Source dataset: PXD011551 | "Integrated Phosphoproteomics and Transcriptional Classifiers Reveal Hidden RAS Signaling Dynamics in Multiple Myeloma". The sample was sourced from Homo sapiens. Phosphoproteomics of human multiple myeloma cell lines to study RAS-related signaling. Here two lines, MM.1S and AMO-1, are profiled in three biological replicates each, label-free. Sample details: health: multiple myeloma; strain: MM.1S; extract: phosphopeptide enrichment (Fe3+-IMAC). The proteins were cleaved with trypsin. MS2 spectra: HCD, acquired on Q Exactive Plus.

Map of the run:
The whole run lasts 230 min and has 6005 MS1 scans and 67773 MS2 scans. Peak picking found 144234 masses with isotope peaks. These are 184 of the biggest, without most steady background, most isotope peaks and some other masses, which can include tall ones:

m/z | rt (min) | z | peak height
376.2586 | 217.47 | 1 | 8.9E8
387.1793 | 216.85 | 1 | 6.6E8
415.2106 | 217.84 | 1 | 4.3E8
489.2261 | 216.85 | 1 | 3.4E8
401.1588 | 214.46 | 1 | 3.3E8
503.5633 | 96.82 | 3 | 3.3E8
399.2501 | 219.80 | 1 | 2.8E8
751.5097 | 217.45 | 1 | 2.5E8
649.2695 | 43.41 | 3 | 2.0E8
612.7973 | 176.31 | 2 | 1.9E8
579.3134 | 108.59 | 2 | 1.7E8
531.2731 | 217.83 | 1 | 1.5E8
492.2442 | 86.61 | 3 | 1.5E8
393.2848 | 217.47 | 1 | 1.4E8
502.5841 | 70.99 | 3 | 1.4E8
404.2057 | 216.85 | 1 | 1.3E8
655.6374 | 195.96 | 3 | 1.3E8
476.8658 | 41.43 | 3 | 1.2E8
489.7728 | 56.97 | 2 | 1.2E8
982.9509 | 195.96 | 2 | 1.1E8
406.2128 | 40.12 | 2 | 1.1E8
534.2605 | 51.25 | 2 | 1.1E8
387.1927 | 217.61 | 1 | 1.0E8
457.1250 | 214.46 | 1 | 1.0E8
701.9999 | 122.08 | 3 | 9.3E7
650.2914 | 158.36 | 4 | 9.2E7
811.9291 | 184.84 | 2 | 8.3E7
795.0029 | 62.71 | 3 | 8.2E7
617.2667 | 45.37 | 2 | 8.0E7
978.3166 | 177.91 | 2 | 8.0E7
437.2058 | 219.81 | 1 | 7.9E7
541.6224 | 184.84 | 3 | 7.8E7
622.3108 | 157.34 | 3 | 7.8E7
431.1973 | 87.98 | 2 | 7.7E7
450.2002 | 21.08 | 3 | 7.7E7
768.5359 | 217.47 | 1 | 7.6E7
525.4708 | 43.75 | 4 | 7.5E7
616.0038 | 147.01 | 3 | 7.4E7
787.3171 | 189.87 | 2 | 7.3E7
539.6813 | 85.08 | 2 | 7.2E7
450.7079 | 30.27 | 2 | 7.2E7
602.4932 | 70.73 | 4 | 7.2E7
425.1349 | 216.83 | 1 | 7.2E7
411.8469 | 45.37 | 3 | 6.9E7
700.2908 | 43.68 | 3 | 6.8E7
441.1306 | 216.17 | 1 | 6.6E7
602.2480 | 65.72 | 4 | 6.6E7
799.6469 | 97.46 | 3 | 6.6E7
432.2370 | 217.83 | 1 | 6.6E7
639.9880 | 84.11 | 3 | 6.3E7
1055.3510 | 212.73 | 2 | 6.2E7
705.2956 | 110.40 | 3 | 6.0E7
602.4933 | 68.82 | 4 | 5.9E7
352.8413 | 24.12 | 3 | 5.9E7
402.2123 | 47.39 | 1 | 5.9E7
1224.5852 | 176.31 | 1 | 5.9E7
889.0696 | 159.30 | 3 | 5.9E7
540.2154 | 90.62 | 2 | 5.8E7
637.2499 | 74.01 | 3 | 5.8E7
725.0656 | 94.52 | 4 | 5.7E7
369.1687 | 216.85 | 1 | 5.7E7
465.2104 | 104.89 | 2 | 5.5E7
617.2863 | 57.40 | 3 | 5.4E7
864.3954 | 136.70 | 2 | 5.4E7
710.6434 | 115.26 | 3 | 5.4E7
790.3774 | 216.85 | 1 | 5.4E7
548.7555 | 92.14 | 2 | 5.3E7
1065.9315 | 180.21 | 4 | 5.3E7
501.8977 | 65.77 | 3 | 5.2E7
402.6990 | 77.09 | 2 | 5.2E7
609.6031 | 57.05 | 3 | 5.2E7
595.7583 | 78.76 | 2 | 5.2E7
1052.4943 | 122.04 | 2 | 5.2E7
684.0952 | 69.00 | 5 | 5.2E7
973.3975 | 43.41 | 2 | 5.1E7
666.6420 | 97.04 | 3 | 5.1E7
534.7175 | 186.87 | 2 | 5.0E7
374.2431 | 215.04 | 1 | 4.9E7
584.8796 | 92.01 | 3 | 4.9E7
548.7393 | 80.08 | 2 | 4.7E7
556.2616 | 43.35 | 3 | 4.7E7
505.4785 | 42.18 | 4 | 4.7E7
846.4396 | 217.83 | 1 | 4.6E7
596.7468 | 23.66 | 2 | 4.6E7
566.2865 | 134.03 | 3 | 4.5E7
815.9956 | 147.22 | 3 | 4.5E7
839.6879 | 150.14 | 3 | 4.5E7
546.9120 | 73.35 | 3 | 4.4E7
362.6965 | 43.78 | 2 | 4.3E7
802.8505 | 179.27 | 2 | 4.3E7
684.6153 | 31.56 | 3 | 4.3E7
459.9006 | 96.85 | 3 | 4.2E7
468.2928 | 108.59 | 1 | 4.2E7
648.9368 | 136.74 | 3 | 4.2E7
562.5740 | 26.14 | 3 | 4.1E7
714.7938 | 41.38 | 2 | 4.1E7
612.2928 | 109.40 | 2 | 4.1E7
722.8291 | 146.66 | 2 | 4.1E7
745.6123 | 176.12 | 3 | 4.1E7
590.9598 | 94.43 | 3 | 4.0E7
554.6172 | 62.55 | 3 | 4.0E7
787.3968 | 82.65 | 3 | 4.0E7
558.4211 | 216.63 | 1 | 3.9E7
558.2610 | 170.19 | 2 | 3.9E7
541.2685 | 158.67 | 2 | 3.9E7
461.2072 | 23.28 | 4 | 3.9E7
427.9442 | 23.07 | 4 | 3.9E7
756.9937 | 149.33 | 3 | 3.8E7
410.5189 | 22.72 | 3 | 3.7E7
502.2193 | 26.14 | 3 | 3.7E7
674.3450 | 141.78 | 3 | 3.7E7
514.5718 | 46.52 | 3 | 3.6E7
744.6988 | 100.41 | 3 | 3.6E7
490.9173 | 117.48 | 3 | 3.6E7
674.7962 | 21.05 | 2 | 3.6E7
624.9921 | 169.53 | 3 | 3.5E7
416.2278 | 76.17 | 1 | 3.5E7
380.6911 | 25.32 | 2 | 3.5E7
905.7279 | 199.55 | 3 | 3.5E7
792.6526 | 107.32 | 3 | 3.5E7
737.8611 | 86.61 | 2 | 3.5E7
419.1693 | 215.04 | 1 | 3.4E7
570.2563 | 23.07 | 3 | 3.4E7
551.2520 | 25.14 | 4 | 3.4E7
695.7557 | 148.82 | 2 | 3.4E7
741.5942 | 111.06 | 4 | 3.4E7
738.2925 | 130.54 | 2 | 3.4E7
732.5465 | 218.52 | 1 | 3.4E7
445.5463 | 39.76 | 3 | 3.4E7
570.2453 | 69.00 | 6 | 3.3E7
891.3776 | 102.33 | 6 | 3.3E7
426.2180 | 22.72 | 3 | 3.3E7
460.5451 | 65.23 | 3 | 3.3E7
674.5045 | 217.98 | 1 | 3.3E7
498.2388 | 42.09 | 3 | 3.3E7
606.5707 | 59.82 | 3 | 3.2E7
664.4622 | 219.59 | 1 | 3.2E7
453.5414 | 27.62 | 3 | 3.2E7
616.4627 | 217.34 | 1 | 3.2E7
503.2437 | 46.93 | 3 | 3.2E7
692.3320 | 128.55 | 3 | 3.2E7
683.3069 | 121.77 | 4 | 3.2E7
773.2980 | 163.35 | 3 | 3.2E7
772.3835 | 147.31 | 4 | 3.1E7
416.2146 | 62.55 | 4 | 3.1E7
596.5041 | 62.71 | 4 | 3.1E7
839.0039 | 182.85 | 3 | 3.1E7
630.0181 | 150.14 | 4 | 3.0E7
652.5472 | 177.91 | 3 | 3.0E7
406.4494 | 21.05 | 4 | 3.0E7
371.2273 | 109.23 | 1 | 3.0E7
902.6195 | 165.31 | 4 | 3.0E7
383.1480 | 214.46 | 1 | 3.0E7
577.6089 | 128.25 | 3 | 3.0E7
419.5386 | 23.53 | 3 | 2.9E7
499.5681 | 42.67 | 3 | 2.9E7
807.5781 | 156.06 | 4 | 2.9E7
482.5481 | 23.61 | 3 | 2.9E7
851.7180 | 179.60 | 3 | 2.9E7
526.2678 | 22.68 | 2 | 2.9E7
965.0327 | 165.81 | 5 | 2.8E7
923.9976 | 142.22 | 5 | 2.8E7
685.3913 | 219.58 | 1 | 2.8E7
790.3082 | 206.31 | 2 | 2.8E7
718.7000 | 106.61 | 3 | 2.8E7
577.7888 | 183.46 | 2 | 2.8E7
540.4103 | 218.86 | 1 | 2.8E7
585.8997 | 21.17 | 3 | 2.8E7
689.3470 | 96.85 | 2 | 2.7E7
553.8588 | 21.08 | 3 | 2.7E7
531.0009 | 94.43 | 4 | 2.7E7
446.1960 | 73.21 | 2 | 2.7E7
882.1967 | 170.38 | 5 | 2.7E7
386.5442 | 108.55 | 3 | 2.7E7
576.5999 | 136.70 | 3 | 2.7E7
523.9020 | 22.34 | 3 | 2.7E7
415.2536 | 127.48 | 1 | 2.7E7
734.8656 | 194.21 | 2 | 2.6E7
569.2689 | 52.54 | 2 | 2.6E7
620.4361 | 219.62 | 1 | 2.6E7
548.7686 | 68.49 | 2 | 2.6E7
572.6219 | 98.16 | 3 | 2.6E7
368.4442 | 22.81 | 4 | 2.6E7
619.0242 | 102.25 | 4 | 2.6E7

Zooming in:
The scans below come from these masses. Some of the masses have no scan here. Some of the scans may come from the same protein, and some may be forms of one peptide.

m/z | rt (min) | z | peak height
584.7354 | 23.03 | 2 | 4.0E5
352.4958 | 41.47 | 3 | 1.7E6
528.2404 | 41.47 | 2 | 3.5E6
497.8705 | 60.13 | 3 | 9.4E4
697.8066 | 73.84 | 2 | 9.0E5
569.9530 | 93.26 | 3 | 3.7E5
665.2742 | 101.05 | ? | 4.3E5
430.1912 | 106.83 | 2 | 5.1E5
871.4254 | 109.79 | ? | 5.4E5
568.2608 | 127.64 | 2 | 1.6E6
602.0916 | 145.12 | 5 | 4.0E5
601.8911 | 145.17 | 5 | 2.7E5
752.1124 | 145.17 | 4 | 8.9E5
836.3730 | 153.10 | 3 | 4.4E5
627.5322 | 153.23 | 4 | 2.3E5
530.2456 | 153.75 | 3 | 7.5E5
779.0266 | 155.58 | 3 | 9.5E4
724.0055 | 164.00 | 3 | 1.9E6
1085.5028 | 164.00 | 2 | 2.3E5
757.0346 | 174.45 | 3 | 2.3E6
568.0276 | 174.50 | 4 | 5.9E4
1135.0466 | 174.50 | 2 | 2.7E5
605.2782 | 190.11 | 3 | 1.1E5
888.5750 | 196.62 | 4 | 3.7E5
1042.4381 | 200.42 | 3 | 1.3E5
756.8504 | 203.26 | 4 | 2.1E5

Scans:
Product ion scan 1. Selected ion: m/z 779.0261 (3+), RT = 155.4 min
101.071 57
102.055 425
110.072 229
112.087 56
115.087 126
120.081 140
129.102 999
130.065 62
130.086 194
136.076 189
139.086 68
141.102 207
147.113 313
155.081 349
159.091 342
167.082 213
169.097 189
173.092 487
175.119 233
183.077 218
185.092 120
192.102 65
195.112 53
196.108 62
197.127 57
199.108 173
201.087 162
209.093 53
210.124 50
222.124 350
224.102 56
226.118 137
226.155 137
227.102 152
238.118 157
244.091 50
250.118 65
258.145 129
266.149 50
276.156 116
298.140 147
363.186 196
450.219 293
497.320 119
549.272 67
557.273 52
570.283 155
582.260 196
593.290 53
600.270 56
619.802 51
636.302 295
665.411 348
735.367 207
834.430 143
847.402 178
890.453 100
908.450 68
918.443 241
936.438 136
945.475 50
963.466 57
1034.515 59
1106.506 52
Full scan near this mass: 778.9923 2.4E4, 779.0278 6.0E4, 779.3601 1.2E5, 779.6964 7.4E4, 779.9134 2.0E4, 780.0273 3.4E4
Peptide matches:
- EAEGGRPPAATS(ph)PAEVVWSSEK	80%
- EAEGGRPPAAT(ph)SPAEVVWSSEK	15%
Same sequence; the site is what is uncertain.
Protein: Jerky protein homolog (JRK, O75564)
Annotation for the leading candidate: 102.055 is a1; 112.087 is imm R-NH3; 129.102 is y1-H2O; 130.086 is y1-NH3; 141.102 is internal PA-CO; 147.113 is y1; 159.091 is imm W; 169.097 is internal PA; 173.092 is a2; 183.077 is b2-H2O; 195.112 is internal PP; 201.087 is b2; 244.091 is internal EGG; 258.145 is y2-H2O; 266.149 is internal PPA; 276.156 is y2; 298.140 is internal PAE; 363.186 is y3; 450.219 is y4; 557.273 is y10-H2O++; 582.260 is b6-H2O; 600.270 is b6; 636.302 is y5; 735.367 is y6; 834.430 is y7; 847.402 is b9-H2O; 918.443 is b10-H2O; 936.438 is b10; 945.475 is y8-H2O; 963.466 is y8; 1034.515 is y9; 1106.506 is b12-H3PO4

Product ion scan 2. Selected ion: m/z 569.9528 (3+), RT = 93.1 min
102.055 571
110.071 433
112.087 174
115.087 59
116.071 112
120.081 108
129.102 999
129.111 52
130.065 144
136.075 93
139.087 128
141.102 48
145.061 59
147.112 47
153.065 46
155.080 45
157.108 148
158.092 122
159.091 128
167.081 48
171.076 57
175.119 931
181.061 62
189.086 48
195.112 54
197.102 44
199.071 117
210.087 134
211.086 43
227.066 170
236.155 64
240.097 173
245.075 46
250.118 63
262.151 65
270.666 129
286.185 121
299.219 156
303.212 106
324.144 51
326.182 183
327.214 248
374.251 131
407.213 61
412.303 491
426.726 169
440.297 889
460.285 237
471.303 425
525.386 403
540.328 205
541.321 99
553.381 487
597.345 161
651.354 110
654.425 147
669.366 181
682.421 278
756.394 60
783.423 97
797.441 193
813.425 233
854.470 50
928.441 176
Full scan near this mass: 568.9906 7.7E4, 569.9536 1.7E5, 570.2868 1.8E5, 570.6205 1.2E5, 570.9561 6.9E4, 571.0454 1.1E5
Peptide matches:
- RGILLEDGSES(ph)PAKR	99%
Protein: Retinoblastoma-like protein 2 (RBL2, Q08999)
Annotation: 102.055 is imm E; 112.087 is imm R-NH3; 129.111 is a1; 145.061 is internal GS; 157.108 is y1-H2O; 158.092 is y1-NH3; 175.119 is y1; 197.102 is b2-NH3; 227.066 is internal ED-H2O; 236.155 is y4++; 245.075 is internal ED; 270.666 is y5-H3PO4++; 286.185 is y2-NH3; 299.219 is a3; 303.212 is y2; 327.214 is b3; 374.251 is y3; 407.213 is y8-H3PO4++; 412.303 is a4; 440.297 is b4; 471.303 is y4; 525.386 is a5; 540.328 is y5-H3PO4; 553.381 is b5; 654.425 is a6; 669.366 is y6-H3PO4; 682.421 is b6; 756.394 is y7-H3PO4; 813.425 is y8-H3PO4; 854.470 is b8; 928.441 is y9-H3PO4

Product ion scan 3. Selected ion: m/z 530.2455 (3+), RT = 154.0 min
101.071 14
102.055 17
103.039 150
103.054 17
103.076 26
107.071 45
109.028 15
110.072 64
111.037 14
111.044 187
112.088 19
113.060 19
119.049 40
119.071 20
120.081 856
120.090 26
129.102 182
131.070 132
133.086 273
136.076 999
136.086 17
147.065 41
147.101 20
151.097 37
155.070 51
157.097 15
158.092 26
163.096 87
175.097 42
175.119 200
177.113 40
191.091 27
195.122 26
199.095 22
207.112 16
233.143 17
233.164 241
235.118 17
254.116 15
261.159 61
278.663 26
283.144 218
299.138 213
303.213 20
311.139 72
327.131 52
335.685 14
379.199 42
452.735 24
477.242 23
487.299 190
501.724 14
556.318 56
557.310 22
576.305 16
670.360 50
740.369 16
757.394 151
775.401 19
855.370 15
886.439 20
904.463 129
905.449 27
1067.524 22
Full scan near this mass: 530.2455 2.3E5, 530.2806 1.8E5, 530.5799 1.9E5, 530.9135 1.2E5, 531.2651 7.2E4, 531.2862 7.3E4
Peptide matches:
- IFYYFSNS(ph)PSKR	99%
Protein: Retinoblastoma-like protein 2 (RBL2, Q08999)
Annotation: 112.088 is imm R-NH3; 120.081 is imm F; 136.076 is imm Y; 158.092 is y1-NH3; 175.119 is y1; 233.164 is a2; 261.159 is b2; 278.663 is y5-H3PO4++; 283.144 is internal FY-CO; 299.138 is internal YY-CO; 303.213 is y2; 311.139 is internal FY; 327.131 is internal YY; 335.685 is y6-H3PO4++; 379.199 is y7-H3PO4++; 452.735 is y8-H3PO4++; 487.299 is y4; 501.724 is y8++; 556.318 is y5-H3PO4; 670.360 is y6-H3PO4; 757.394 is y7-H3PO4; 855.370 is y7; 904.463 is y8-H3PO4; 1067.524 is y9-H3PO4

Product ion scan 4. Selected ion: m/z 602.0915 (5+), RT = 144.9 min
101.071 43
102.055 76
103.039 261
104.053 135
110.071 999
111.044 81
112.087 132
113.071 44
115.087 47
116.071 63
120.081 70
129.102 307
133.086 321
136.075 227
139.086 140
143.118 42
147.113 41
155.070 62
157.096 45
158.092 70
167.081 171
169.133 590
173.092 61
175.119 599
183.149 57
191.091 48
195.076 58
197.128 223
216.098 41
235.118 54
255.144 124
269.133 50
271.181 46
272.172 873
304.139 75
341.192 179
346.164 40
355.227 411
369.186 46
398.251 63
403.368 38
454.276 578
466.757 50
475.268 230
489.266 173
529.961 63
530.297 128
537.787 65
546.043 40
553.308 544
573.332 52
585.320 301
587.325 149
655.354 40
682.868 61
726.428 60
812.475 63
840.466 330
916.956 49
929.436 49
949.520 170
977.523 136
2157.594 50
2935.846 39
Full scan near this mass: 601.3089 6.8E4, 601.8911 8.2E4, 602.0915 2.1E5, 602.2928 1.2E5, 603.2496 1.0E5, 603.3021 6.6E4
Peptide matches:
- RIQLSQNHPVYIS(ph)PHKNETMLS(ph)PR as its M+1 isotope	85%
- RIQLSQNHPVY(ph)ISPHKNETMLS(ph)PR as its M+1 isotope	10%
Same sequence; the site is what is uncertain.
Protein: Retinoblastoma-like protein 2 (RBL2, Q08999)
Annotation for the leading candidate: 101.071 is imm Q; 102.055 is imm E; 104.053 is imm M; 110.071 is imm H; 112.087 is imm R-NH3; 136.075 is imm Y; 158.092 is y1-NH3; 169.133 is internal PV-CO; 175.119 is y1; 197.128 is internal PV; 216.098 is internal SQ; 235.118 is internal HP; 255.144 is y2-NH3; 272.172 is y2; 341.192 is y3-H3PO4; 398.251 is b3; 454.276 is y4-H3PO4; 489.266 is b8++; 537.787 is b9++; 585.320 is y5-H3PO4; 587.325 is b10++; 726.428 is b6; 812.475 is a7; 840.466 is b7; 916.956 is b15-H2O++; 929.436 is y8-H3PO4; 977.523 is b8

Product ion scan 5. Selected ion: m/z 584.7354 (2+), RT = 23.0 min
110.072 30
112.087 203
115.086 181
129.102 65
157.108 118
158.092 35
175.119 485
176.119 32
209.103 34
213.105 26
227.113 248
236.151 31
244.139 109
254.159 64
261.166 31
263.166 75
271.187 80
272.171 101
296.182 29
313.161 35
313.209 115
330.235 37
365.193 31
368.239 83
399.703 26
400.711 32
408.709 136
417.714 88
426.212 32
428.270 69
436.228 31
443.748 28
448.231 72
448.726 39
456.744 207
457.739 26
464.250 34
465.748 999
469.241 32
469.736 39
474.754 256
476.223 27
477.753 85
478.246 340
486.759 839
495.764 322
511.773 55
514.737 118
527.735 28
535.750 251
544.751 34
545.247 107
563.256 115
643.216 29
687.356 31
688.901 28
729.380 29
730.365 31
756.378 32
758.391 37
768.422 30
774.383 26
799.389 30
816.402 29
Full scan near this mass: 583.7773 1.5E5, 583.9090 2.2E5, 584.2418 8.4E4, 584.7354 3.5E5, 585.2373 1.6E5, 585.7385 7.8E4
Peptide matches:
- RSS(ph)TMGT(ph)LR	40%
- RSST(ph)MGT(ph)LR	5%
Same sequence; the site is what is uncertain.
Protein: Desmoglein-4 (DSG4, Q86SJ6), if the peptide is right
Annotation for the leading candidate: 112.087 is imm R-NH3; 157.108 is y1-H2O; 158.092 is y1-NH3; 175.119 is y1; 227.113 is b2-NH3; 244.139 is b2; 313.161 is b3-H3PO4; 428.270 is y4-H3PO4; 535.750 is parent-H3PO4++; 545.247 is b5-H3PO4; 643.216 is b5

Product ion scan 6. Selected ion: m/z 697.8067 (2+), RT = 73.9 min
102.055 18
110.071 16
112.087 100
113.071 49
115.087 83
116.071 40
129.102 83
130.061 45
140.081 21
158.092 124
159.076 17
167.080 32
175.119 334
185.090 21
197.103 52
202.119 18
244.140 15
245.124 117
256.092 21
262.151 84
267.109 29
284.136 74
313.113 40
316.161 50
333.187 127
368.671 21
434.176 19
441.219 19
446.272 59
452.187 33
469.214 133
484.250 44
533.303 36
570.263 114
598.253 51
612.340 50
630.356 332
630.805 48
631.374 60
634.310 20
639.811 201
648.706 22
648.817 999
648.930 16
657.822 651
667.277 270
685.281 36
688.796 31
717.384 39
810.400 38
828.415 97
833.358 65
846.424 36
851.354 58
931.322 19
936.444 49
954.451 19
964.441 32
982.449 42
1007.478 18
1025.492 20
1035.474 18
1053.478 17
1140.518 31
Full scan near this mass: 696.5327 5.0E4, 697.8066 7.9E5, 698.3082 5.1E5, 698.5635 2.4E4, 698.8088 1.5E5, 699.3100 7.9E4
Peptide matches:
- (pyro)-QGSGRES(ph)PSLASR	99%
Protein: Ataxin-2-like protein (ATXN2L, Q8WWM7)
Annotation: 102.055 is imm E; 112.087 is imm R-NH3; 158.092 is y1-NH3; 159.076 is internal AS; 167.080 is internal PS-H2O; 175.119 is y1; 185.090 is internal PS; 244.140 is y2-H2O; 245.124 is y2-NH3; 256.092 is b3; 262.151 is y2; 313.113 is b4; 316.161 is y3-NH3; 333.187 is y3; 441.219 is a5; 446.272 is y4; 452.187 is b5-NH3; 469.214 is b5; 533.303 is y5; 570.263 is y10++; 598.253 is b6; 612.340 is y6-H2O; 630.356 is y6; 648.817 is parent-H3PO4++; 667.277 is b7-H3PO4; 688.796 is parent-H2O++; 828.415 is y8-H3PO4; 931.322 is b9-H2O; 964.441 is b10-H3PO4; 1035.474 is b11-H3PO4

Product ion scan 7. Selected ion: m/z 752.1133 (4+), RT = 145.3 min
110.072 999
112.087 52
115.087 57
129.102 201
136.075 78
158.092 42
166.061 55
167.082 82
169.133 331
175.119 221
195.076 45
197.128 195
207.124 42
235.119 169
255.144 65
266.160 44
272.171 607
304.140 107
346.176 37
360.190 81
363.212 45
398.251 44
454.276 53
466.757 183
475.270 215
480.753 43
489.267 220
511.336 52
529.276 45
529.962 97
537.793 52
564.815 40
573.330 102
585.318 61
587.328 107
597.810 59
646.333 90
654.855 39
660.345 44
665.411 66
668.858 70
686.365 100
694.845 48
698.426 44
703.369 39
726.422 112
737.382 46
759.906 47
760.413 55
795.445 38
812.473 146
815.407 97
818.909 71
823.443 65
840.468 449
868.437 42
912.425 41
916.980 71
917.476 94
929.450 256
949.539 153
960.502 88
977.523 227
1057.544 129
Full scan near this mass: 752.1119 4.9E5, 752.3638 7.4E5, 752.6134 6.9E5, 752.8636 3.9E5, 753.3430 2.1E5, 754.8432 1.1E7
Peptide matches:
- RIQLSQNHPVYIS(ph)PHKNETMLS(ph)PR	98%
Protein: Retinoblastoma-like protein 2 (RBL2, Q08999)
Annotation: 110.072 is imm H; 112.087 is imm R-NH3; 136.075 is imm Y; 158.092 is y1-NH3; 169.133 is internal PV-CO; 175.119 is y1; 197.128 is internal PV; 207.124 is internal HP-CO; 235.119 is internal HP; 255.144 is y2-NH3; 266.160 is internal HK; 272.171 is y2; 360.190 is internal PVY; 363.212 is internal PHK; 398.251 is b3; 454.276 is y4-H3PO4; 480.753 is b8-NH3++; 489.267 is b8++; 511.336 is b4; 529.276 is b9-NH3++; 537.793 is b9++; 585.318 is y5-H3PO4; 587.328 is b10++; 597.810 is y10-H3PO4++; 646.333 is y11-H3PO4++; 668.858 is b11++; 686.365 is y6-H3PO4; 698.426 is a6; 726.422 is b6; 759.906 is b13-H3PO4++; 760.413 is b13-H3PO4++ iso1; 812.473 is a7; 815.407 is y7-H3PO4; 823.443 is b7-NH3; 840.468 is b7; 929.450 is y8-H3PO4; 960.502 is b8-NH3; 977.523 is b8; 1057.544 is b9-NH3

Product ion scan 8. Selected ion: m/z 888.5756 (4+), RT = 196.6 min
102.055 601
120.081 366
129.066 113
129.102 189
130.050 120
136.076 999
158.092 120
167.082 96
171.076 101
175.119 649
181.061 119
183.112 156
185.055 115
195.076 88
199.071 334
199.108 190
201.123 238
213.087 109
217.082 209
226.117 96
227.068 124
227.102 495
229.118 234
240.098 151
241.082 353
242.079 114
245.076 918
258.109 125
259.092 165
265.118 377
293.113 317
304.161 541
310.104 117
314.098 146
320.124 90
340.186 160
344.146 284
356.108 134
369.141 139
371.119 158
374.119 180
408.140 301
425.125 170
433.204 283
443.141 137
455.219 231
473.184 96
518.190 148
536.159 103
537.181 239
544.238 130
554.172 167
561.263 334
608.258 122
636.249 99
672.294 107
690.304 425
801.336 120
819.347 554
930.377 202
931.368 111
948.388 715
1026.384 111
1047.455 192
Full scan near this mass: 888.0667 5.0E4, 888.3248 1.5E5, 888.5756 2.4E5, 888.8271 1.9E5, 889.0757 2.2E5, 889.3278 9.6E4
Peptide matches:
- YEDEVFGDS(ph)EPELDEES(ph)EDEVEEEQEER as its M+1 isotope	90%
Protein: Ras GTPase-activating protein-binding protein 2 (G3BP2, Q9UN86)
Annotation: 102.055 is imm E; 120.081 is imm F; 136.076 is imm Y; 158.092 is y1-NH3; 175.119 is y1; 199.108 is internal EP-CO; 201.123 is internal EV-CO; 217.082 is internal ED-CO; 227.068 is internal ED-H2O; 227.102 is internal EP; 229.118 is internal EV; 240.098 is internal EQ-H2O; 241.082 is internal EE-H2O; 245.076 is internal ED; 258.109 is internal EQ; 259.092 is internal EE; 265.118 is a2; 293.113 is b2; 304.161 is y2; 320.124 is internal FGD; 340.186 is internal PEL; 344.146 is internal DEV; 356.108 is internal EDE-H2O; 374.119 is internal EDE; 408.140 is b3; 433.204 is y3; 473.184 is internal EDEV; 537.181 is b4; 544.238 is y4-NH3; 561.263 is y4; 608.258 is a5; 636.249 is b5; 672.294 is y5-H2O; 690.304 is y5; 801.336 is y6-H2O; 819.347 is y6; 930.377 is y7-H2O; 931.368 is y7-NH3; 948.388 is y7; 1047.455 is y8

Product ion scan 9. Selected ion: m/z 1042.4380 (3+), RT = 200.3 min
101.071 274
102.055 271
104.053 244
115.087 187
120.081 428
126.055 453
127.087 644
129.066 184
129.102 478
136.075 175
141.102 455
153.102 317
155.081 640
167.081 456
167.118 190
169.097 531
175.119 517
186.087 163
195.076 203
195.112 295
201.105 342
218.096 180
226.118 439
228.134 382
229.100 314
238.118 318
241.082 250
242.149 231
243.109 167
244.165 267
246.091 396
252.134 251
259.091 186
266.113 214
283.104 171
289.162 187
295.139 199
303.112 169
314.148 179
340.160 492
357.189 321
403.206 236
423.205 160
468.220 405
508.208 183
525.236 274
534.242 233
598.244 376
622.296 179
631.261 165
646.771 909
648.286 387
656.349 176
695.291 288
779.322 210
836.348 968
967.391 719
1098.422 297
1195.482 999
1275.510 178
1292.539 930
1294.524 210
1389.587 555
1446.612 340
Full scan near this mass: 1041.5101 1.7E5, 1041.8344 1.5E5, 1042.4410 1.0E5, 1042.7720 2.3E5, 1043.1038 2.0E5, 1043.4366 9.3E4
Peptide matches:
- GAINMGDAFS(ph)PAPAGNQGPPPMMGMNMNNR	99%
Protein: Paraspeckle component 1 (PSPC1, Q8WXF1)
Annotation: 101.071 is a2; 104.053 is imm M; 120.081 is imm F; 127.087 is internal GP-CO; 129.066 is b2; 141.102 is internal PA-CO; 155.081 is internal GP; 167.118 is internal PP-CO; 169.097 is internal PA; 175.119 is y1; 186.087 is internal QG; 195.112 is internal PP; 201.105 is internal PM-CO; 218.096 is internal NM-CO; 226.118 is internal PAG; 228.134 is internal IN; 229.100 is internal PM; 242.149 is b3; 243.109 is internal NQ; 246.091 is internal NM; 252.134 is internal GPP; 289.162 is y2; 303.112 is internal NMG; 340.160 is internal PAGN; 403.206 is y3; 423.205 is internal PPPM; 468.220 is internal PAGNQ; 534.242 is y4; 598.244 is y10++; 631.261 is y5-NH3; 646.771 is y11++; 648.286 is y5; 695.291 is y12++; 779.322 is y6; 836.348 is y7; 967.391 is y8; 1098.422 is y9; 1195.482 is y10; 1275.510 is y11-NH3; 1292.539 is y11; 1389.587 is y12; 1446.612 is y13

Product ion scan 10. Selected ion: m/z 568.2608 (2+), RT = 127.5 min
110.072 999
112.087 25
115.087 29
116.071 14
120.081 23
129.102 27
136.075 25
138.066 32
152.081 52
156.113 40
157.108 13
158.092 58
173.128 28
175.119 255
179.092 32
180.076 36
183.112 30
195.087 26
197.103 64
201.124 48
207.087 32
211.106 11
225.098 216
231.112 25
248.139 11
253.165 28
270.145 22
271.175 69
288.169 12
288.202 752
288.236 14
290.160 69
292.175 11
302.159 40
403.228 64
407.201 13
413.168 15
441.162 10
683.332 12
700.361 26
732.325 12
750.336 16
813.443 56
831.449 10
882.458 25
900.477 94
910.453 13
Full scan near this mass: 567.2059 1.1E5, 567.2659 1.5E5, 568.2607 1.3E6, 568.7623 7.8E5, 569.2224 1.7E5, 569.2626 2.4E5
Peptide matches:
- HSLS(ph)LDDIR	98%
Protein: FERM domain-containing protein 6 (FRMD6, Q96NE9)
Annotation: 110.072 is imm H; 112.087 is imm R-NH3; 157.108 is y1-H2O; 158.092 is y1-NH3; 173.128 is internal SL-CO; 175.119 is y1; 183.112 is internal SL-H2O; 197.103 is a2; 201.124 is internal SL; 207.087 is b2-H2O; 225.098 is b2; 271.175 is y2-NH3; 288.202 is y2; 403.228 is y3; 407.201 is b4-H3PO4; 700.361 is y6-H3PO4; 750.336 is b7-H3PO4; 813.443 is y7-H3PO4; 900.477 is y8-H3PO4

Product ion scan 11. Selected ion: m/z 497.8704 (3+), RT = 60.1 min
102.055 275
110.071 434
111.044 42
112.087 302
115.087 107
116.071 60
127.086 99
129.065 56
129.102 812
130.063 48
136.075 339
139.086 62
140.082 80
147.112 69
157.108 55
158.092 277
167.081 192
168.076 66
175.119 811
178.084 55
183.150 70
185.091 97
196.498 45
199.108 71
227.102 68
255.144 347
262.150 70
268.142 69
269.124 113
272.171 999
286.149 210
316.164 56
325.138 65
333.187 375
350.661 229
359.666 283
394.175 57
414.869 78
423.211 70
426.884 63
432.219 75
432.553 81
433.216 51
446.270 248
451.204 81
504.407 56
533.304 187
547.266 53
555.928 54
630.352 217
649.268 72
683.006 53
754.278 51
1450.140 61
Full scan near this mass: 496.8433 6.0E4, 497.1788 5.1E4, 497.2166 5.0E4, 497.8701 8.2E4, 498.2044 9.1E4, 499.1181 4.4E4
Compared with scan 6, the neutral mass is about 96.99 Da heavier. The peaks in common include scan 6's y1, y2, y3, y4, y5 and y6.
Peptide matches:
- QGS(ph)GRES(ph)PSLASR	99%
Protein: Ataxin-2-like protein (ATXN2L, Q8WWM7)
Annotation: 102.055 is imm E; 112.087 is imm R-NH3; 157.108 is y1-H2O; 158.092 is a2; 168.076 is b2-H2O; 175.119 is y1; 262.150 is y2; 316.164 is y3-NH3; 333.187 is y3; 446.270 is y4; 533.304 is y5; 630.352 is y6

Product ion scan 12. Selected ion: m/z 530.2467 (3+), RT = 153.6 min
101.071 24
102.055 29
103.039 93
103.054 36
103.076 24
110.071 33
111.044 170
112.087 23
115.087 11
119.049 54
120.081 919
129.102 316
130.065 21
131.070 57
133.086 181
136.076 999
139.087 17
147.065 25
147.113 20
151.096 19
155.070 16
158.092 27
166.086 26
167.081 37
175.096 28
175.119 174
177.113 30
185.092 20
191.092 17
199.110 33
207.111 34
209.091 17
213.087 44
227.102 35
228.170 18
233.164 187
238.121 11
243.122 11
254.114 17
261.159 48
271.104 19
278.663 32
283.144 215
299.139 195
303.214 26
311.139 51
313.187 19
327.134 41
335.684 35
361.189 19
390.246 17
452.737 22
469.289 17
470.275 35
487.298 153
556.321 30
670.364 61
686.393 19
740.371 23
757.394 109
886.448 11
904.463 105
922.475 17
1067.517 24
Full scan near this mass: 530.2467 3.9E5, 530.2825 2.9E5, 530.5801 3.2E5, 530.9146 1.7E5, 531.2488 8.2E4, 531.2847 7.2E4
Same precursor as scan 3 and at about the same time. Recurring here: scan 3's b2, y1, y2 and y4.
Peptide matches:
- IFYYFSNS(ph)PSKR	99%
Protein: Retinoblastoma-like protein 2 (RBL2, Q08999)
Annotation: 112.087 is imm R-NH3; 120.081 is imm F; 136.076 is imm Y; 158.092 is y1-NH3; 167.081 is internal PS-H2O; 175.119 is y1; 185.092 is internal PS; 233.164 is a2; 261.159 is b2; 278.663 is y5-H3PO4++; 283.144 is internal FY-CO; 299.139 is internal YY-CO; 303.214 is y2; 311.139 is internal FY; 313.187 is internal PSK; 327.134 is internal YY; 335.684 is y6-H3PO4++; 390.246 is y3; 452.737 is y8-H3PO4++; 469.289 is y4-H2O; 470.275 is y4-NH3; 487.298 is y4; 556.321 is y5-H3PO4; 670.364 is y6-H3PO4; 757.394 is y7-H3PO4; 904.463 is y8-H3PO4; 1067.517 is y9-H3PO4

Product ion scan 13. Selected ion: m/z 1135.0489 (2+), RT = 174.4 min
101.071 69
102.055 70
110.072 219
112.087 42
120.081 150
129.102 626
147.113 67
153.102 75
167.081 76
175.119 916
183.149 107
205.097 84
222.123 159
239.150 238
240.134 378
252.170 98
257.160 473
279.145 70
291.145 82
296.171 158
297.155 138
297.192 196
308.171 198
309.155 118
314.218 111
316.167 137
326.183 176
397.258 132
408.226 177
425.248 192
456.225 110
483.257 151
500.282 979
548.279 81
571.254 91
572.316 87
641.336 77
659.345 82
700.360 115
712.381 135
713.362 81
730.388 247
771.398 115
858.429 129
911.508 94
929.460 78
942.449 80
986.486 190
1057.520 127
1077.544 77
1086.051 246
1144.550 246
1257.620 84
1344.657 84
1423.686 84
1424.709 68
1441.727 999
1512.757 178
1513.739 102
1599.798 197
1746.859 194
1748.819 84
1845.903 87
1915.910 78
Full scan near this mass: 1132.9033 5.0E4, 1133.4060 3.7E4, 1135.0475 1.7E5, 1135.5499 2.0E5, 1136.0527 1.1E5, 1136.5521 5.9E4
Peptide matches:
- KQS(ph)VFSAPSLSAGASAAEPLDR	99%
Protein: Inositol 1,4,5-trisphosphate-gated calcium channel ITPR3 (ITPR3, Q14573)
Annotation: 101.071 is imm Q; 102.055 is imm E; 112.087 is imm R-NH3; 120.081 is imm F; 175.119 is y1; 239.150 is b2-H2O; 240.134 is b2-NH3; 257.160 is b2; 326.183 is b3-H3PO4; 425.248 is b4-H3PO4; 483.257 is y4-NH3; 500.282 is y4; 572.316 is b5-H3PO4; 659.345 is b6-H3PO4; 700.360 is y6; 730.388 is b7-H3PO4; 771.398 is y7; 858.429 is y8; 929.460 is y9; 986.486 is y10; 1057.520 is y11; 1086.051 is parent-H3PO4++; 1144.550 is y12; 1257.620 is y13; 1344.657 is y14; 1424.709 is y15-NH3; 1441.727 is y15; 1512.757 is y16; 1599.798 is y17; 1746.859 is y18; 1845.903 is y19

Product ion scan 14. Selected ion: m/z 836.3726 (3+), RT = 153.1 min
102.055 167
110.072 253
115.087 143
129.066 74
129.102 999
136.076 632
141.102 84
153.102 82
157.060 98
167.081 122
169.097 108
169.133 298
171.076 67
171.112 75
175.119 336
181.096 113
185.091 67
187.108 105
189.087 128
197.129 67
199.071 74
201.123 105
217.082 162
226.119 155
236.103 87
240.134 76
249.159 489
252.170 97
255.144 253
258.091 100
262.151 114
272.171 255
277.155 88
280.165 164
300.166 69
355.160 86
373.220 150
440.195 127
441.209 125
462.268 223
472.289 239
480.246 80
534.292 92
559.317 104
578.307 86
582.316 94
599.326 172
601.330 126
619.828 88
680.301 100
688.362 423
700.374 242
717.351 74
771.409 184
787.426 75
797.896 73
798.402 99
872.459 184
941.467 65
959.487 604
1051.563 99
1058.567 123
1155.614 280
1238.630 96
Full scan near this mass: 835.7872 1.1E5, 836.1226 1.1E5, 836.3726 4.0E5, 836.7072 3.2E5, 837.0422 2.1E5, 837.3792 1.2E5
Peptide matches:
- YIKENS(ph)PC(cam)VT(ph)PVSTATHSLSR	99%
Protein: Retinoblastoma-like protein 2 (RBL2, Q08999)
Annotation: 102.055 is imm E; 110.072 is imm H; 136.076 is imm Y; 169.097 is internal VS-H2O; 169.133 is internal PV-CO; 171.076 is internal ST-H2O; 175.119 is y1; 187.108 is internal VS; 189.087 is internal ST; 197.129 is internal PV; 201.123 is internal SL; 249.159 is a2; 258.091 is internal PC(cam); 262.151 is y2; 277.155 is b2; 300.166 is y5++; 462.268 is y4; 480.246 is y9++; 534.292 is b4; 578.307 is y11++; 599.326 is y5; 619.828 is y12-H3PO4++; 700.374 is y6; 717.351 is b6-H3PO4; 771.409 is y7; 797.896 is y15-H3PO4++; 798.402 is y15-H3PO4++ iso1; 872.459 is y8; 959.487 is y9; 1058.567 is y10; 1155.614 is y11

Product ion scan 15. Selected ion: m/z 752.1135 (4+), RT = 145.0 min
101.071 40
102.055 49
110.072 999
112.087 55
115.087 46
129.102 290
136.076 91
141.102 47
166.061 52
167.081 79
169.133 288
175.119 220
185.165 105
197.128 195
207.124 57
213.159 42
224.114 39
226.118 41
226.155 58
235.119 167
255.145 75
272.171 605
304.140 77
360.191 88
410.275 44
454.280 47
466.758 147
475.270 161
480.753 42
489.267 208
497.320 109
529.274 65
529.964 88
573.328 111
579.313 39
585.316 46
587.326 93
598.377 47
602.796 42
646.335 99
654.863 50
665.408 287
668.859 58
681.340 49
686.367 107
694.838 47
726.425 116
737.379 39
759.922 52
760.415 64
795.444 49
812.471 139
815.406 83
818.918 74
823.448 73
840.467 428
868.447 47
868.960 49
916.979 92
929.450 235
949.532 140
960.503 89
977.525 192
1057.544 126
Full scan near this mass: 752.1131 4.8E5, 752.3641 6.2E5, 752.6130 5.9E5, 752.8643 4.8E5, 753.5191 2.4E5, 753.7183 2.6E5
Same precursor as scan 7 and at about the same time. Recurring here: that scan's b6, b7, b8, b8++, b10++, b11++, y1 and y2.
Peptide matches:
- RIQLSQNHPVYIS(ph)PHKNETMLS(ph)PR	98%
Protein: Retinoblastoma-like protein 2 (RBL2, Q08999)
Annotation: 101.071 is imm Q; 102.055 is imm E; 110.072 is imm H; 112.087 is imm R-NH3; 136.076 is imm Y; 169.133 is internal PV-CO; 175.119 is y1; 197.128 is internal PV; 207.124 is internal HP-CO; 235.119 is internal HP; 255.145 is y2-NH3; 272.171 is y2; 360.191 is internal PVY; 454.280 is y4-H3PO4; 480.753 is b8-NH3++; 489.267 is b8++; 585.316 is y5-H3PO4; 587.326 is b10++; 646.335 is y11-H3PO4++; 668.859 is b11++; 686.367 is y6-H3PO4; 726.425 is b6; 812.471 is a7; 815.406 is y7-H3PO4; 823.448 is b7-NH3; 840.467 is b7; 929.450 is y8-H3PO4; 949.532 is a8; 960.503 is b8-NH3; 977.525 is b8; 1057.544 is b9-NH3

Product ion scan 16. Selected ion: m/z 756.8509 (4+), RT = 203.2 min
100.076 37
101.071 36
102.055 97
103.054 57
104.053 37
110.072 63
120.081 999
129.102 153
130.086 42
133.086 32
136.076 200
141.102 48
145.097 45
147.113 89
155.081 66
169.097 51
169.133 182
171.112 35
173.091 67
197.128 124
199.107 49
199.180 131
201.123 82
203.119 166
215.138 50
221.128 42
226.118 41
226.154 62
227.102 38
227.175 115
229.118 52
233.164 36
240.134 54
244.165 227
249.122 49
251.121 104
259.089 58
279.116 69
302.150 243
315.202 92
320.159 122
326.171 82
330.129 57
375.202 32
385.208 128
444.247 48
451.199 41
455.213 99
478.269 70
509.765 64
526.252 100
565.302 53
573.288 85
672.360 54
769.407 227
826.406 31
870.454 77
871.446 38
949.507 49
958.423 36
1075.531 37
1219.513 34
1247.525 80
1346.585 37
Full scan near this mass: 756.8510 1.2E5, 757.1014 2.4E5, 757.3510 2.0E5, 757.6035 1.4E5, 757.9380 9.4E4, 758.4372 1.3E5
Peptide matches:
- ATFMVGS(ph)YGPRPEEYEFLTPVEEAPK	40%
- ATFMVGSY(ph)GPRPEEYEFLTPVEEAPK	40%
- ATFMVGSYGPRPEEY(ph)EFLTPVEEAPK	10%
Same sequence; the site is what is uncertain.
Protein: Rho GDP-dissociation inhibitor 2 (ARHGDIB, P52566)
Annotation for the leading candidate: 102.055 is imm E; 104.053 is imm M; 120.081 is imm F; 129.102 is y1-H2O; 130.086 is y1-NH3; 136.076 is imm Y; 141.102 is internal AP-CO; 145.097 is a2; 147.113 is y1; 155.081 is b2-H2O; 169.097 is internal AP; 169.133 is internal PV-CO; 171.112 is internal TP-CO; 173.091 is b2; 197.128 is internal PV; 199.107 is internal TP; 201.123 is internal VE-CO; 215.138 is internal LT; 221.128 is internal TF-CO; 226.154 is y2-H2O; 227.102 is internal PE; 229.118 is internal VE; 244.165 is y2; 249.122 is internal TF; 251.121 is internal FM-CO; 259.089 is internal EE; 279.116 is internal FM; 302.150 is b3-H2O; 315.202 is y3; 320.159 is b3; 326.171 is internal PVE; 330.129 is internal EEA; 385.208 is y7++; 444.247 is y4; 451.199 is b4; 455.213 is internal PVEE; 526.252 is internal PVEEA; 573.288 is y5; 672.360 is y6; 769.407 is y7; 870.454 is y8; 1247.525 is b11; 1346.585 is b23-H2O++

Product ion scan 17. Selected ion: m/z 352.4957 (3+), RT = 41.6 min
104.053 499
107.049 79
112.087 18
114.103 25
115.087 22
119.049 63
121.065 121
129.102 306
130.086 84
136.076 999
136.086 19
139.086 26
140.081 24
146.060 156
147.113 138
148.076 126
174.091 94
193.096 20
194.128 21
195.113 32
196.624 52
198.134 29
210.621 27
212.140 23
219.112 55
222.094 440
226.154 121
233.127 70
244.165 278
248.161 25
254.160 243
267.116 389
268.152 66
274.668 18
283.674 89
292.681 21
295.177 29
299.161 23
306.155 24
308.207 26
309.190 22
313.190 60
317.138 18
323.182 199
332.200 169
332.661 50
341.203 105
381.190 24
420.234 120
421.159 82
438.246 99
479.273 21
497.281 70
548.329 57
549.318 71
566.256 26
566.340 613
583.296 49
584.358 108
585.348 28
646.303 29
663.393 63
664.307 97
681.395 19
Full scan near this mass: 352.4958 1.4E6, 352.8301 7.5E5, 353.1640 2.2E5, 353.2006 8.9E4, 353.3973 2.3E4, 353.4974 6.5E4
Peptide matches:
- MYPPRS(ph)PK	90%
Protein: Ataxin-2-like protein (ATXN2L, Q8WWM7)
Annotation: 104.053 is imm M; 112.087 is imm R-NH3; 129.102 is y1-H2O; 130.086 is y1-NH3; 136.076 is imm Y; 147.113 is y1; 195.113 is internal PP; 226.154 is y2-H2O; 244.165 is y2; 254.160 is internal PR; 267.116 is a2; 283.674 is y5-H3PO4++; 313.190 is y3-H3PO4; 332.200 is y6-H3PO4++; 332.661 is y5++; 381.190 is y6++; 421.159 is internal PRS(ph); 566.340 is y5-H3PO4; 646.303 is y5-H2O; 663.393 is y6-H3PO4

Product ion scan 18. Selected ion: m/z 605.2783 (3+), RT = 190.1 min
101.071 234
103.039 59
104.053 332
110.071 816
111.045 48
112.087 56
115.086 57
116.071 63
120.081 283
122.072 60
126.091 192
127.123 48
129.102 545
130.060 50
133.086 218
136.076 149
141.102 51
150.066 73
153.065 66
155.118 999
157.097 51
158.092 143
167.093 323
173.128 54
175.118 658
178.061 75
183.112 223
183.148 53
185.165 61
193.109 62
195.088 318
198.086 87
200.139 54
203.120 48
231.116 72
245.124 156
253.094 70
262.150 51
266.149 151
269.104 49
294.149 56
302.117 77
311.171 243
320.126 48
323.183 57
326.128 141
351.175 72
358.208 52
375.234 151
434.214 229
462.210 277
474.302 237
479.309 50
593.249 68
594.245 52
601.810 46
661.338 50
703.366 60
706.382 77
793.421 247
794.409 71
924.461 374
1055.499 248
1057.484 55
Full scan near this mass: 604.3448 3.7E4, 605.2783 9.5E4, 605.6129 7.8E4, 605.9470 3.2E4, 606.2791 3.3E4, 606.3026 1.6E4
Peptide matches:
- S(ph)IQGVGHMMSTMVLSR	99%
Protein: Inositol 1,4,5-trisphosphate-gated calcium channel ITPR3 (ITPR3, Q14573)
Annotation: 101.071 is imm Q; 104.053 is imm M; 110.071 is imm H; 112.087 is imm R-NH3; 129.102 is internal GV-CO; 157.097 is internal GV; 158.092 is y1-NH3; 167.093 is internal GH-CO; 175.118 is y1; 183.112 is b2-H3PO4; 195.088 is internal GH; 203.120 is internal MV-CO; 231.116 is internal MV; 245.124 is y2-NH3; 253.094 is a2; 262.150 is y2; 269.104 is internal HM; 302.117 is internal MST-H2O; 311.171 is b3-H3PO4; 320.126 is internal MST; 326.128 is internal GHM; 351.175 is internal GVGH; 358.208 is y3-NH3; 375.234 is y3; 462.210 is b9-H3PO4++; 474.302 is y4; 661.338 is b7-H3PO4; 706.382 is y6; 793.421 is y7; 924.461 is y8; 1055.499 is y9

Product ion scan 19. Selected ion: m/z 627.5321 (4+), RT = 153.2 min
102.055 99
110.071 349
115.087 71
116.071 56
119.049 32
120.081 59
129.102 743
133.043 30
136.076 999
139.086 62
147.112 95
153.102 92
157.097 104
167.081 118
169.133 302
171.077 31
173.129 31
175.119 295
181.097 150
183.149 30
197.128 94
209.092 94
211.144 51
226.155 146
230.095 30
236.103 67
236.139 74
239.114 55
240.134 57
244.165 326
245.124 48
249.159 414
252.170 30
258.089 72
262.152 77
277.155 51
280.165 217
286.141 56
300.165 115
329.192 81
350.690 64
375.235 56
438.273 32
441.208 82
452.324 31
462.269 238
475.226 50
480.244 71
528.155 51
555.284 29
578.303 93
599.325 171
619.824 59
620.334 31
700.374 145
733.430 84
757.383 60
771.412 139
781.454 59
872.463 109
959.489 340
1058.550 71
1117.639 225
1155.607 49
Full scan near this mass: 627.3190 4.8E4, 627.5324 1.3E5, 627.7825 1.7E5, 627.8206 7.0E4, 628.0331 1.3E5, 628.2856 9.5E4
The same neutral mass as scan 14, in a different charge state and at about the same time. The peaks in common include scan 14's y6, y7, y8, y9, y9++, y10, y11 and y11++.
Peptide matches:
- YIKENS(ph)PC(cam)VT(ph)PVSTATHSLSR	99%
Protein: Retinoblastoma-like protein 2 (RBL2, Q08999)
Annotation: 102.055 is imm E; 110.071 is imm H; 133.043 is imm C(cam); 136.076 is imm Y; 169.133 is internal PV-CO; 175.119 is y1; 197.128 is internal PV; 230.095 is internal PC(cam)-CO; 239.114 is internal TH; 245.124 is y2-NH3; 249.159 is a2; 258.089 is internal PC(cam); 262.152 is y2; 277.155 is b2; 300.165 is y5++; 350.690 is y6++; 375.235 is y3; 462.269 is y4; 480.244 is y9++; 578.303 is y11++; 599.325 is y5; 619.824 is y12-H3PO4++; 700.374 is y6; 771.412 is y7; 872.463 is y8; 959.489 is y9; 1058.550 is y10; 1155.607 is y11

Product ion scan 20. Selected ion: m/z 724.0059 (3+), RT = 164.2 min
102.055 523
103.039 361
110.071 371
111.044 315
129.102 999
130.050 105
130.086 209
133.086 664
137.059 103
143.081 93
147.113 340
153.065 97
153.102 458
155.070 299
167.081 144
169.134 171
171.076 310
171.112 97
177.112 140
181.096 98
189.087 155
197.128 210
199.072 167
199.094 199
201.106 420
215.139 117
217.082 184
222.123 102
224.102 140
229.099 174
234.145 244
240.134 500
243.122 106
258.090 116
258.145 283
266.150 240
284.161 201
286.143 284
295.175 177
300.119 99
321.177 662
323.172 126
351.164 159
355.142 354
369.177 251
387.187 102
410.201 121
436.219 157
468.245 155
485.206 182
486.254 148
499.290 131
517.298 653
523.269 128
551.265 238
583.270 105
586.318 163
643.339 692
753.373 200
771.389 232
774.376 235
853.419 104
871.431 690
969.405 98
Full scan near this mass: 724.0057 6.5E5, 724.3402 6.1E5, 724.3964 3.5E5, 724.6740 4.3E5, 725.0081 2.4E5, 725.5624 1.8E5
Peptide matches:
- EKEVDGLLTSEPMGS(ph)PVSSK	99%
Protein: Ataxin-2-like protein (ATXN2L, Q8WWM7)
Annotation: 102.055 is a1; 129.102 is y1-H2O; 130.086 is y1-NH3; 147.113 is y1; 169.134 is internal PV-CO; 171.076 is internal TS-H2O; 171.112 is internal GL; 189.087 is internal TS; 197.128 is internal PV; 199.072 is internal SE-H2O; 201.106 is internal PM-CO; 215.139 is internal LT; 217.082 is internal SE; 229.099 is internal PM; 234.145 is y2; 240.134 is b2-H2O; 258.145 is b2; 266.150 is internal PVS-H2O; 284.161 is internal PVS; 321.177 is y3; 369.177 is b3-H2O; 387.187 is b3; 436.219 is y9-H3PO4++; 468.245 is b4-H2O; 485.206 is y9++; 486.254 is b4; 499.290 is y5-H2O; 517.298 is y5; 583.270 is b5-H2O; 586.318 is y6-H3PO4; 643.339 is y7-H3PO4; 753.373 is b7-H2O; 771.389 is b7; 774.376 is y8-H3PO4; 871.431 is y9-H3PO4; 969.405 is y9

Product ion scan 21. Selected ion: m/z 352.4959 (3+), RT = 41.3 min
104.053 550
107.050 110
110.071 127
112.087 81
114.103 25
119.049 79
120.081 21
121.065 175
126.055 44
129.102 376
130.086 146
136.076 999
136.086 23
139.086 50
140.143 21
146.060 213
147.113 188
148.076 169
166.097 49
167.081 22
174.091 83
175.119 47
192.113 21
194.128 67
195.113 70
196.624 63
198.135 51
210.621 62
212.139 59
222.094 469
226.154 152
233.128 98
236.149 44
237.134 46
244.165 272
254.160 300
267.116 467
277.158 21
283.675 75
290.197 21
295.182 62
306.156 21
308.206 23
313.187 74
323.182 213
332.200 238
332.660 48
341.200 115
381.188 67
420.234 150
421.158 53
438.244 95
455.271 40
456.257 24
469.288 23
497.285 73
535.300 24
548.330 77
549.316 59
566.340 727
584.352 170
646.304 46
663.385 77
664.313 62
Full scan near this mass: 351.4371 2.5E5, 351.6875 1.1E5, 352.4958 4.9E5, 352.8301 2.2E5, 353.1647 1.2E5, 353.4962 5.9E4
Same precursor as scan 17 and at about the same time. The peaks in common include scan 17's y1, y2, y5++ and y6++.
Peptide matches:
- MYPPRS(ph)PK	95%
Protein: Ataxin-2-like protein (ATXN2L, Q8WWM7)
Annotation: 104.053 is imm M; 112.087 is imm R-NH3; 129.102 is y1-H2O; 130.086 is y1-NH3; 136.076 is imm Y; 147.113 is y1; 195.113 is internal PP; 226.154 is y2-H2O; 244.165 is y2; 254.160 is internal PR; 267.116 is a2; 283.675 is y5-H3PO4++; 313.187 is y3-H3PO4; 332.200 is y6-H3PO4++; 332.660 is y5++; 381.188 is y6++; 421.158 is internal PRS(ph); 469.288 is y4-H3PO4; 566.340 is y5-H3PO4; 646.304 is y5-H2O; 664.313 is y5

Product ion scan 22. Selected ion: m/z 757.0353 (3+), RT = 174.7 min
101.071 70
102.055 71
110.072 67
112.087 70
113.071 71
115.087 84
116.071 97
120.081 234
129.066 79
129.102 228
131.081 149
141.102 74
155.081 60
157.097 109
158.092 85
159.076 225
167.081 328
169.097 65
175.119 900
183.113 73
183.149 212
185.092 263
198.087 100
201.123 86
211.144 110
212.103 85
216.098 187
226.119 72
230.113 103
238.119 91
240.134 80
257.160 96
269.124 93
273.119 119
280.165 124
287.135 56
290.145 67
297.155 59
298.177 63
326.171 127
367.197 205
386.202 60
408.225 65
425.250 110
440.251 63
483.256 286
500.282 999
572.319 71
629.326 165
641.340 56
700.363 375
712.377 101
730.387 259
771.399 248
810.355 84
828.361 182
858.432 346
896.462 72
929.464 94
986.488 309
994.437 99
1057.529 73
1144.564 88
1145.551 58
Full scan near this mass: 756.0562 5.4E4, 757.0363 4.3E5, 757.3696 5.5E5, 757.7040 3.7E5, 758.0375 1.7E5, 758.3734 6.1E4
The same neutral mass as scan 13, in a different charge state and at about the same time. The peaks in common include that scan's y4, y6, y7, y8, y9, y10, y11 and y12.
Peptide matches:
- KQS(ph)VFSAPSLSAGASAAEPLDR	90%
- KQSVFS(ph)APSLSAGASAAEPLDR	5%
Same sequence; the site is what is uncertain.
Protein: Inositol 1,4,5-trisphosphate-gated calcium channel ITPR3 (ITPR3, Q14573)
Annotation for the leading candidate: 101.071 is imm Q; 102.055 is imm E; 112.087 is imm R-NH3; 120.081 is b2-H2O++; 129.066 is internal AG; 131.081 is internal SA-CO; 141.102 is internal AP-CO; 157.097 is internal PS-CO; 158.092 is y1-NH3; 159.076 is internal SA; 167.081 is internal PS-H2O; 169.097 is internal AP; 175.119 is y1; 183.113 is internal SL-H2O; 183.149 is internal PL-CO; 185.092 is internal PS; 198.087 is internal SAG-H2O; 201.123 is internal SL; 211.144 is internal PL; 212.103 is internal ASA-H2O; 216.098 is internal SAG; 230.113 is internal ASA; 240.134 is b2-NH3; 257.160 is b2; 273.119 is y2-NH3; 280.165 is internal PSL-H2O; 287.135 is internal SAGA; 290.145 is y2; 298.177 is internal PSL; 326.171 is internal PLD; 386.202 is y7++; 425.250 is b4-H3PO4; 483.256 is y4-NH3; 500.282 is y4; 572.319 is b5-H3PO4; 629.326 is y5; 700.363 is y6; 730.387 is b7-H3PO4; 771.399 is y7; 810.355 is b7-H2O; 828.361 is b7; 858.432 is y8; 929.464 is y9; 986.488 is y10; 994.437 is b9-H2O; 1057.529 is y11; 1144.564 is y12

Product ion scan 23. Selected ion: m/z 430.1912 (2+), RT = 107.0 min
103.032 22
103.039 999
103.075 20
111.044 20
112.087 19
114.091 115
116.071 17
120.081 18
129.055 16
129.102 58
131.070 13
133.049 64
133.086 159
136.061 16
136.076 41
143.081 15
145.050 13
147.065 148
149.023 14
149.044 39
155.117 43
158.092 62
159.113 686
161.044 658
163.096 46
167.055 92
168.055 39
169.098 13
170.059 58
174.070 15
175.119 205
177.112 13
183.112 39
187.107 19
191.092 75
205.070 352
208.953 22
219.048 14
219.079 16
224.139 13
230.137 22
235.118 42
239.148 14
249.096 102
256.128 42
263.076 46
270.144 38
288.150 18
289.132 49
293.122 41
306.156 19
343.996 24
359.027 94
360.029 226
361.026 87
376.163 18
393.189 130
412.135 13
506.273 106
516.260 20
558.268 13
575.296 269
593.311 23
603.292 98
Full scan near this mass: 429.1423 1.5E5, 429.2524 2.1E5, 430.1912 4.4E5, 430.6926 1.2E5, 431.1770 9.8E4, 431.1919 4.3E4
Peptide matches:
- SVS(ph)LSMR	90%
- S(ph)VSLSMR	10%
Same sequence; the site is what is uncertain.
Protein: BCL2/adenovirus E1B 19 kDa protein-interacting protein 3-like (BNIP3L, O60238)
Annotation for the leading candidate: 112.087 is imm R-NH3; 158.092 is y1-NH3; 159.113 is a2; 169.098 is b2-H2O; 175.119 is y1; 187.107 is b2; 256.128 is b3-H3PO4; 288.150 is y5-H3PO4++; 289.132 is y2-NH3; 306.156 is y2; 376.163 is y3-NH3; 393.189 is y3; 506.273 is y4; 575.296 is y5-H3PO4

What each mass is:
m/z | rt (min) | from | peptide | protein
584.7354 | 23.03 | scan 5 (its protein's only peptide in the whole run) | RSS(ph)TMGT(ph)LR (only a guess) | DSG4, if the peptide is right (rests on one peptide)
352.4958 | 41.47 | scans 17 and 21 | MYPPRS(ph)PK | ATXN2L
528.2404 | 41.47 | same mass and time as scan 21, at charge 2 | MYPPRS(ph)PK | ATXN2L
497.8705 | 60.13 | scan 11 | QGS(ph)GRES(ph)PSLASR | ATXN2L
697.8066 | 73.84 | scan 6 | (pyro)-QGSGRES(ph)PSLASR | ATXN2L
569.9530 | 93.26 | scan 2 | RGILLEDGSES(ph)PAKR | RBL2
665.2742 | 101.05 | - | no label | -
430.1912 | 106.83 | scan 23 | SVS(ph)LSMR (site uncertain) | BNIP3L
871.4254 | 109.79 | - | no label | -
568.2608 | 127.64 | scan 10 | HSLS(ph)LDDIR | FRMD6
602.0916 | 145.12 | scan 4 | RIQLSQNHPVYIS(ph)PHKNETMLS(ph)PR as its M+1 isotope (site uncertain) | RBL2
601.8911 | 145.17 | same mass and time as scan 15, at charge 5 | RIQLSQNHPVYIS(ph)PHKNETMLS(ph)PR | RBL2
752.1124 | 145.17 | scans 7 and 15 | RIQLSQNHPVYIS(ph)PHKNETMLS(ph)PR | RBL2
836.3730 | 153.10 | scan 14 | YIKENS(ph)PC(cam)VT(ph)PVSTATHSLSR | RBL2
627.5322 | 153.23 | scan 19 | YIKENS(ph)PC(cam)VT(ph)PVSTATHSLSR | RBL2
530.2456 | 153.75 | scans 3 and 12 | IFYYFSNS(ph)PSKR | RBL2
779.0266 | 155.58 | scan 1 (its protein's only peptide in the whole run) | EAEGGRPPAATS(ph)PAEVVWSSEK (site uncertain) | JRK (rests on one peptide)
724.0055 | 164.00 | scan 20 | EKEVDGLLTSEPMGS(ph)PVSSK | ATXN2L
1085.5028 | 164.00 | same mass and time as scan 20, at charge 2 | EKEVDGLLTSEPMGS(ph)PVSSK | ATXN2L
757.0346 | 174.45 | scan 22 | KQS(ph)VFSAPSLSAGASAAEPLDR (site uncertain) | ITPR3
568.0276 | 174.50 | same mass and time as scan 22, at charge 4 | KQS(ph)VFSAPSLSAGASAAEPLDR (site uncertain) | ITPR3
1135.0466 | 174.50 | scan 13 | KQS(ph)VFSAPSLSAGASAAEPLDR | ITPR3
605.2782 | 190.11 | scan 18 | S(ph)IQGVGHMMSTMVLSR | ITPR3
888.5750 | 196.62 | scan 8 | YEDEVFGDS(ph)EPELDEES(ph)EDEVEEEQEER as its M+1 isotope | G3BP2
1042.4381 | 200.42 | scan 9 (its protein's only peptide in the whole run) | GAINMGDAFS(ph)PAPAGNQGPPPMMGMNMNNR | PSPC1 (rests on one peptide)
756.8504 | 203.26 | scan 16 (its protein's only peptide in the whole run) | ATFMVGS(ph)YGPRPEEYEFLTPVEEAPK (site uncertain) | ARHGDIB (rests on one peptide)

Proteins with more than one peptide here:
- Scans 2, 3, 4, 7, 12, 14, 15 and 19: 4 peptides of Retinoblastoma-like protein 2 (RBL2, Q08999). These scans cover residues 408-428, 1047-1070, 1073-1084 and 1102-1116 of its 1139 residues.
- Scans 6, 11, 17, 20 and 21: 3 peptides of Ataxin-2-like protein (ATXN2L, Q8WWM7). These scans cover residues 333-345, 444-451 and 580-599 of its 1075 residues.
- Scans 13, 18 and 22: 2 peptides of Inositol 1,4,5-trisphosphate-gated calcium channel ITPR3 (ITPR3, Q14573). These scans cover residues 916-953 of its 2671 residues.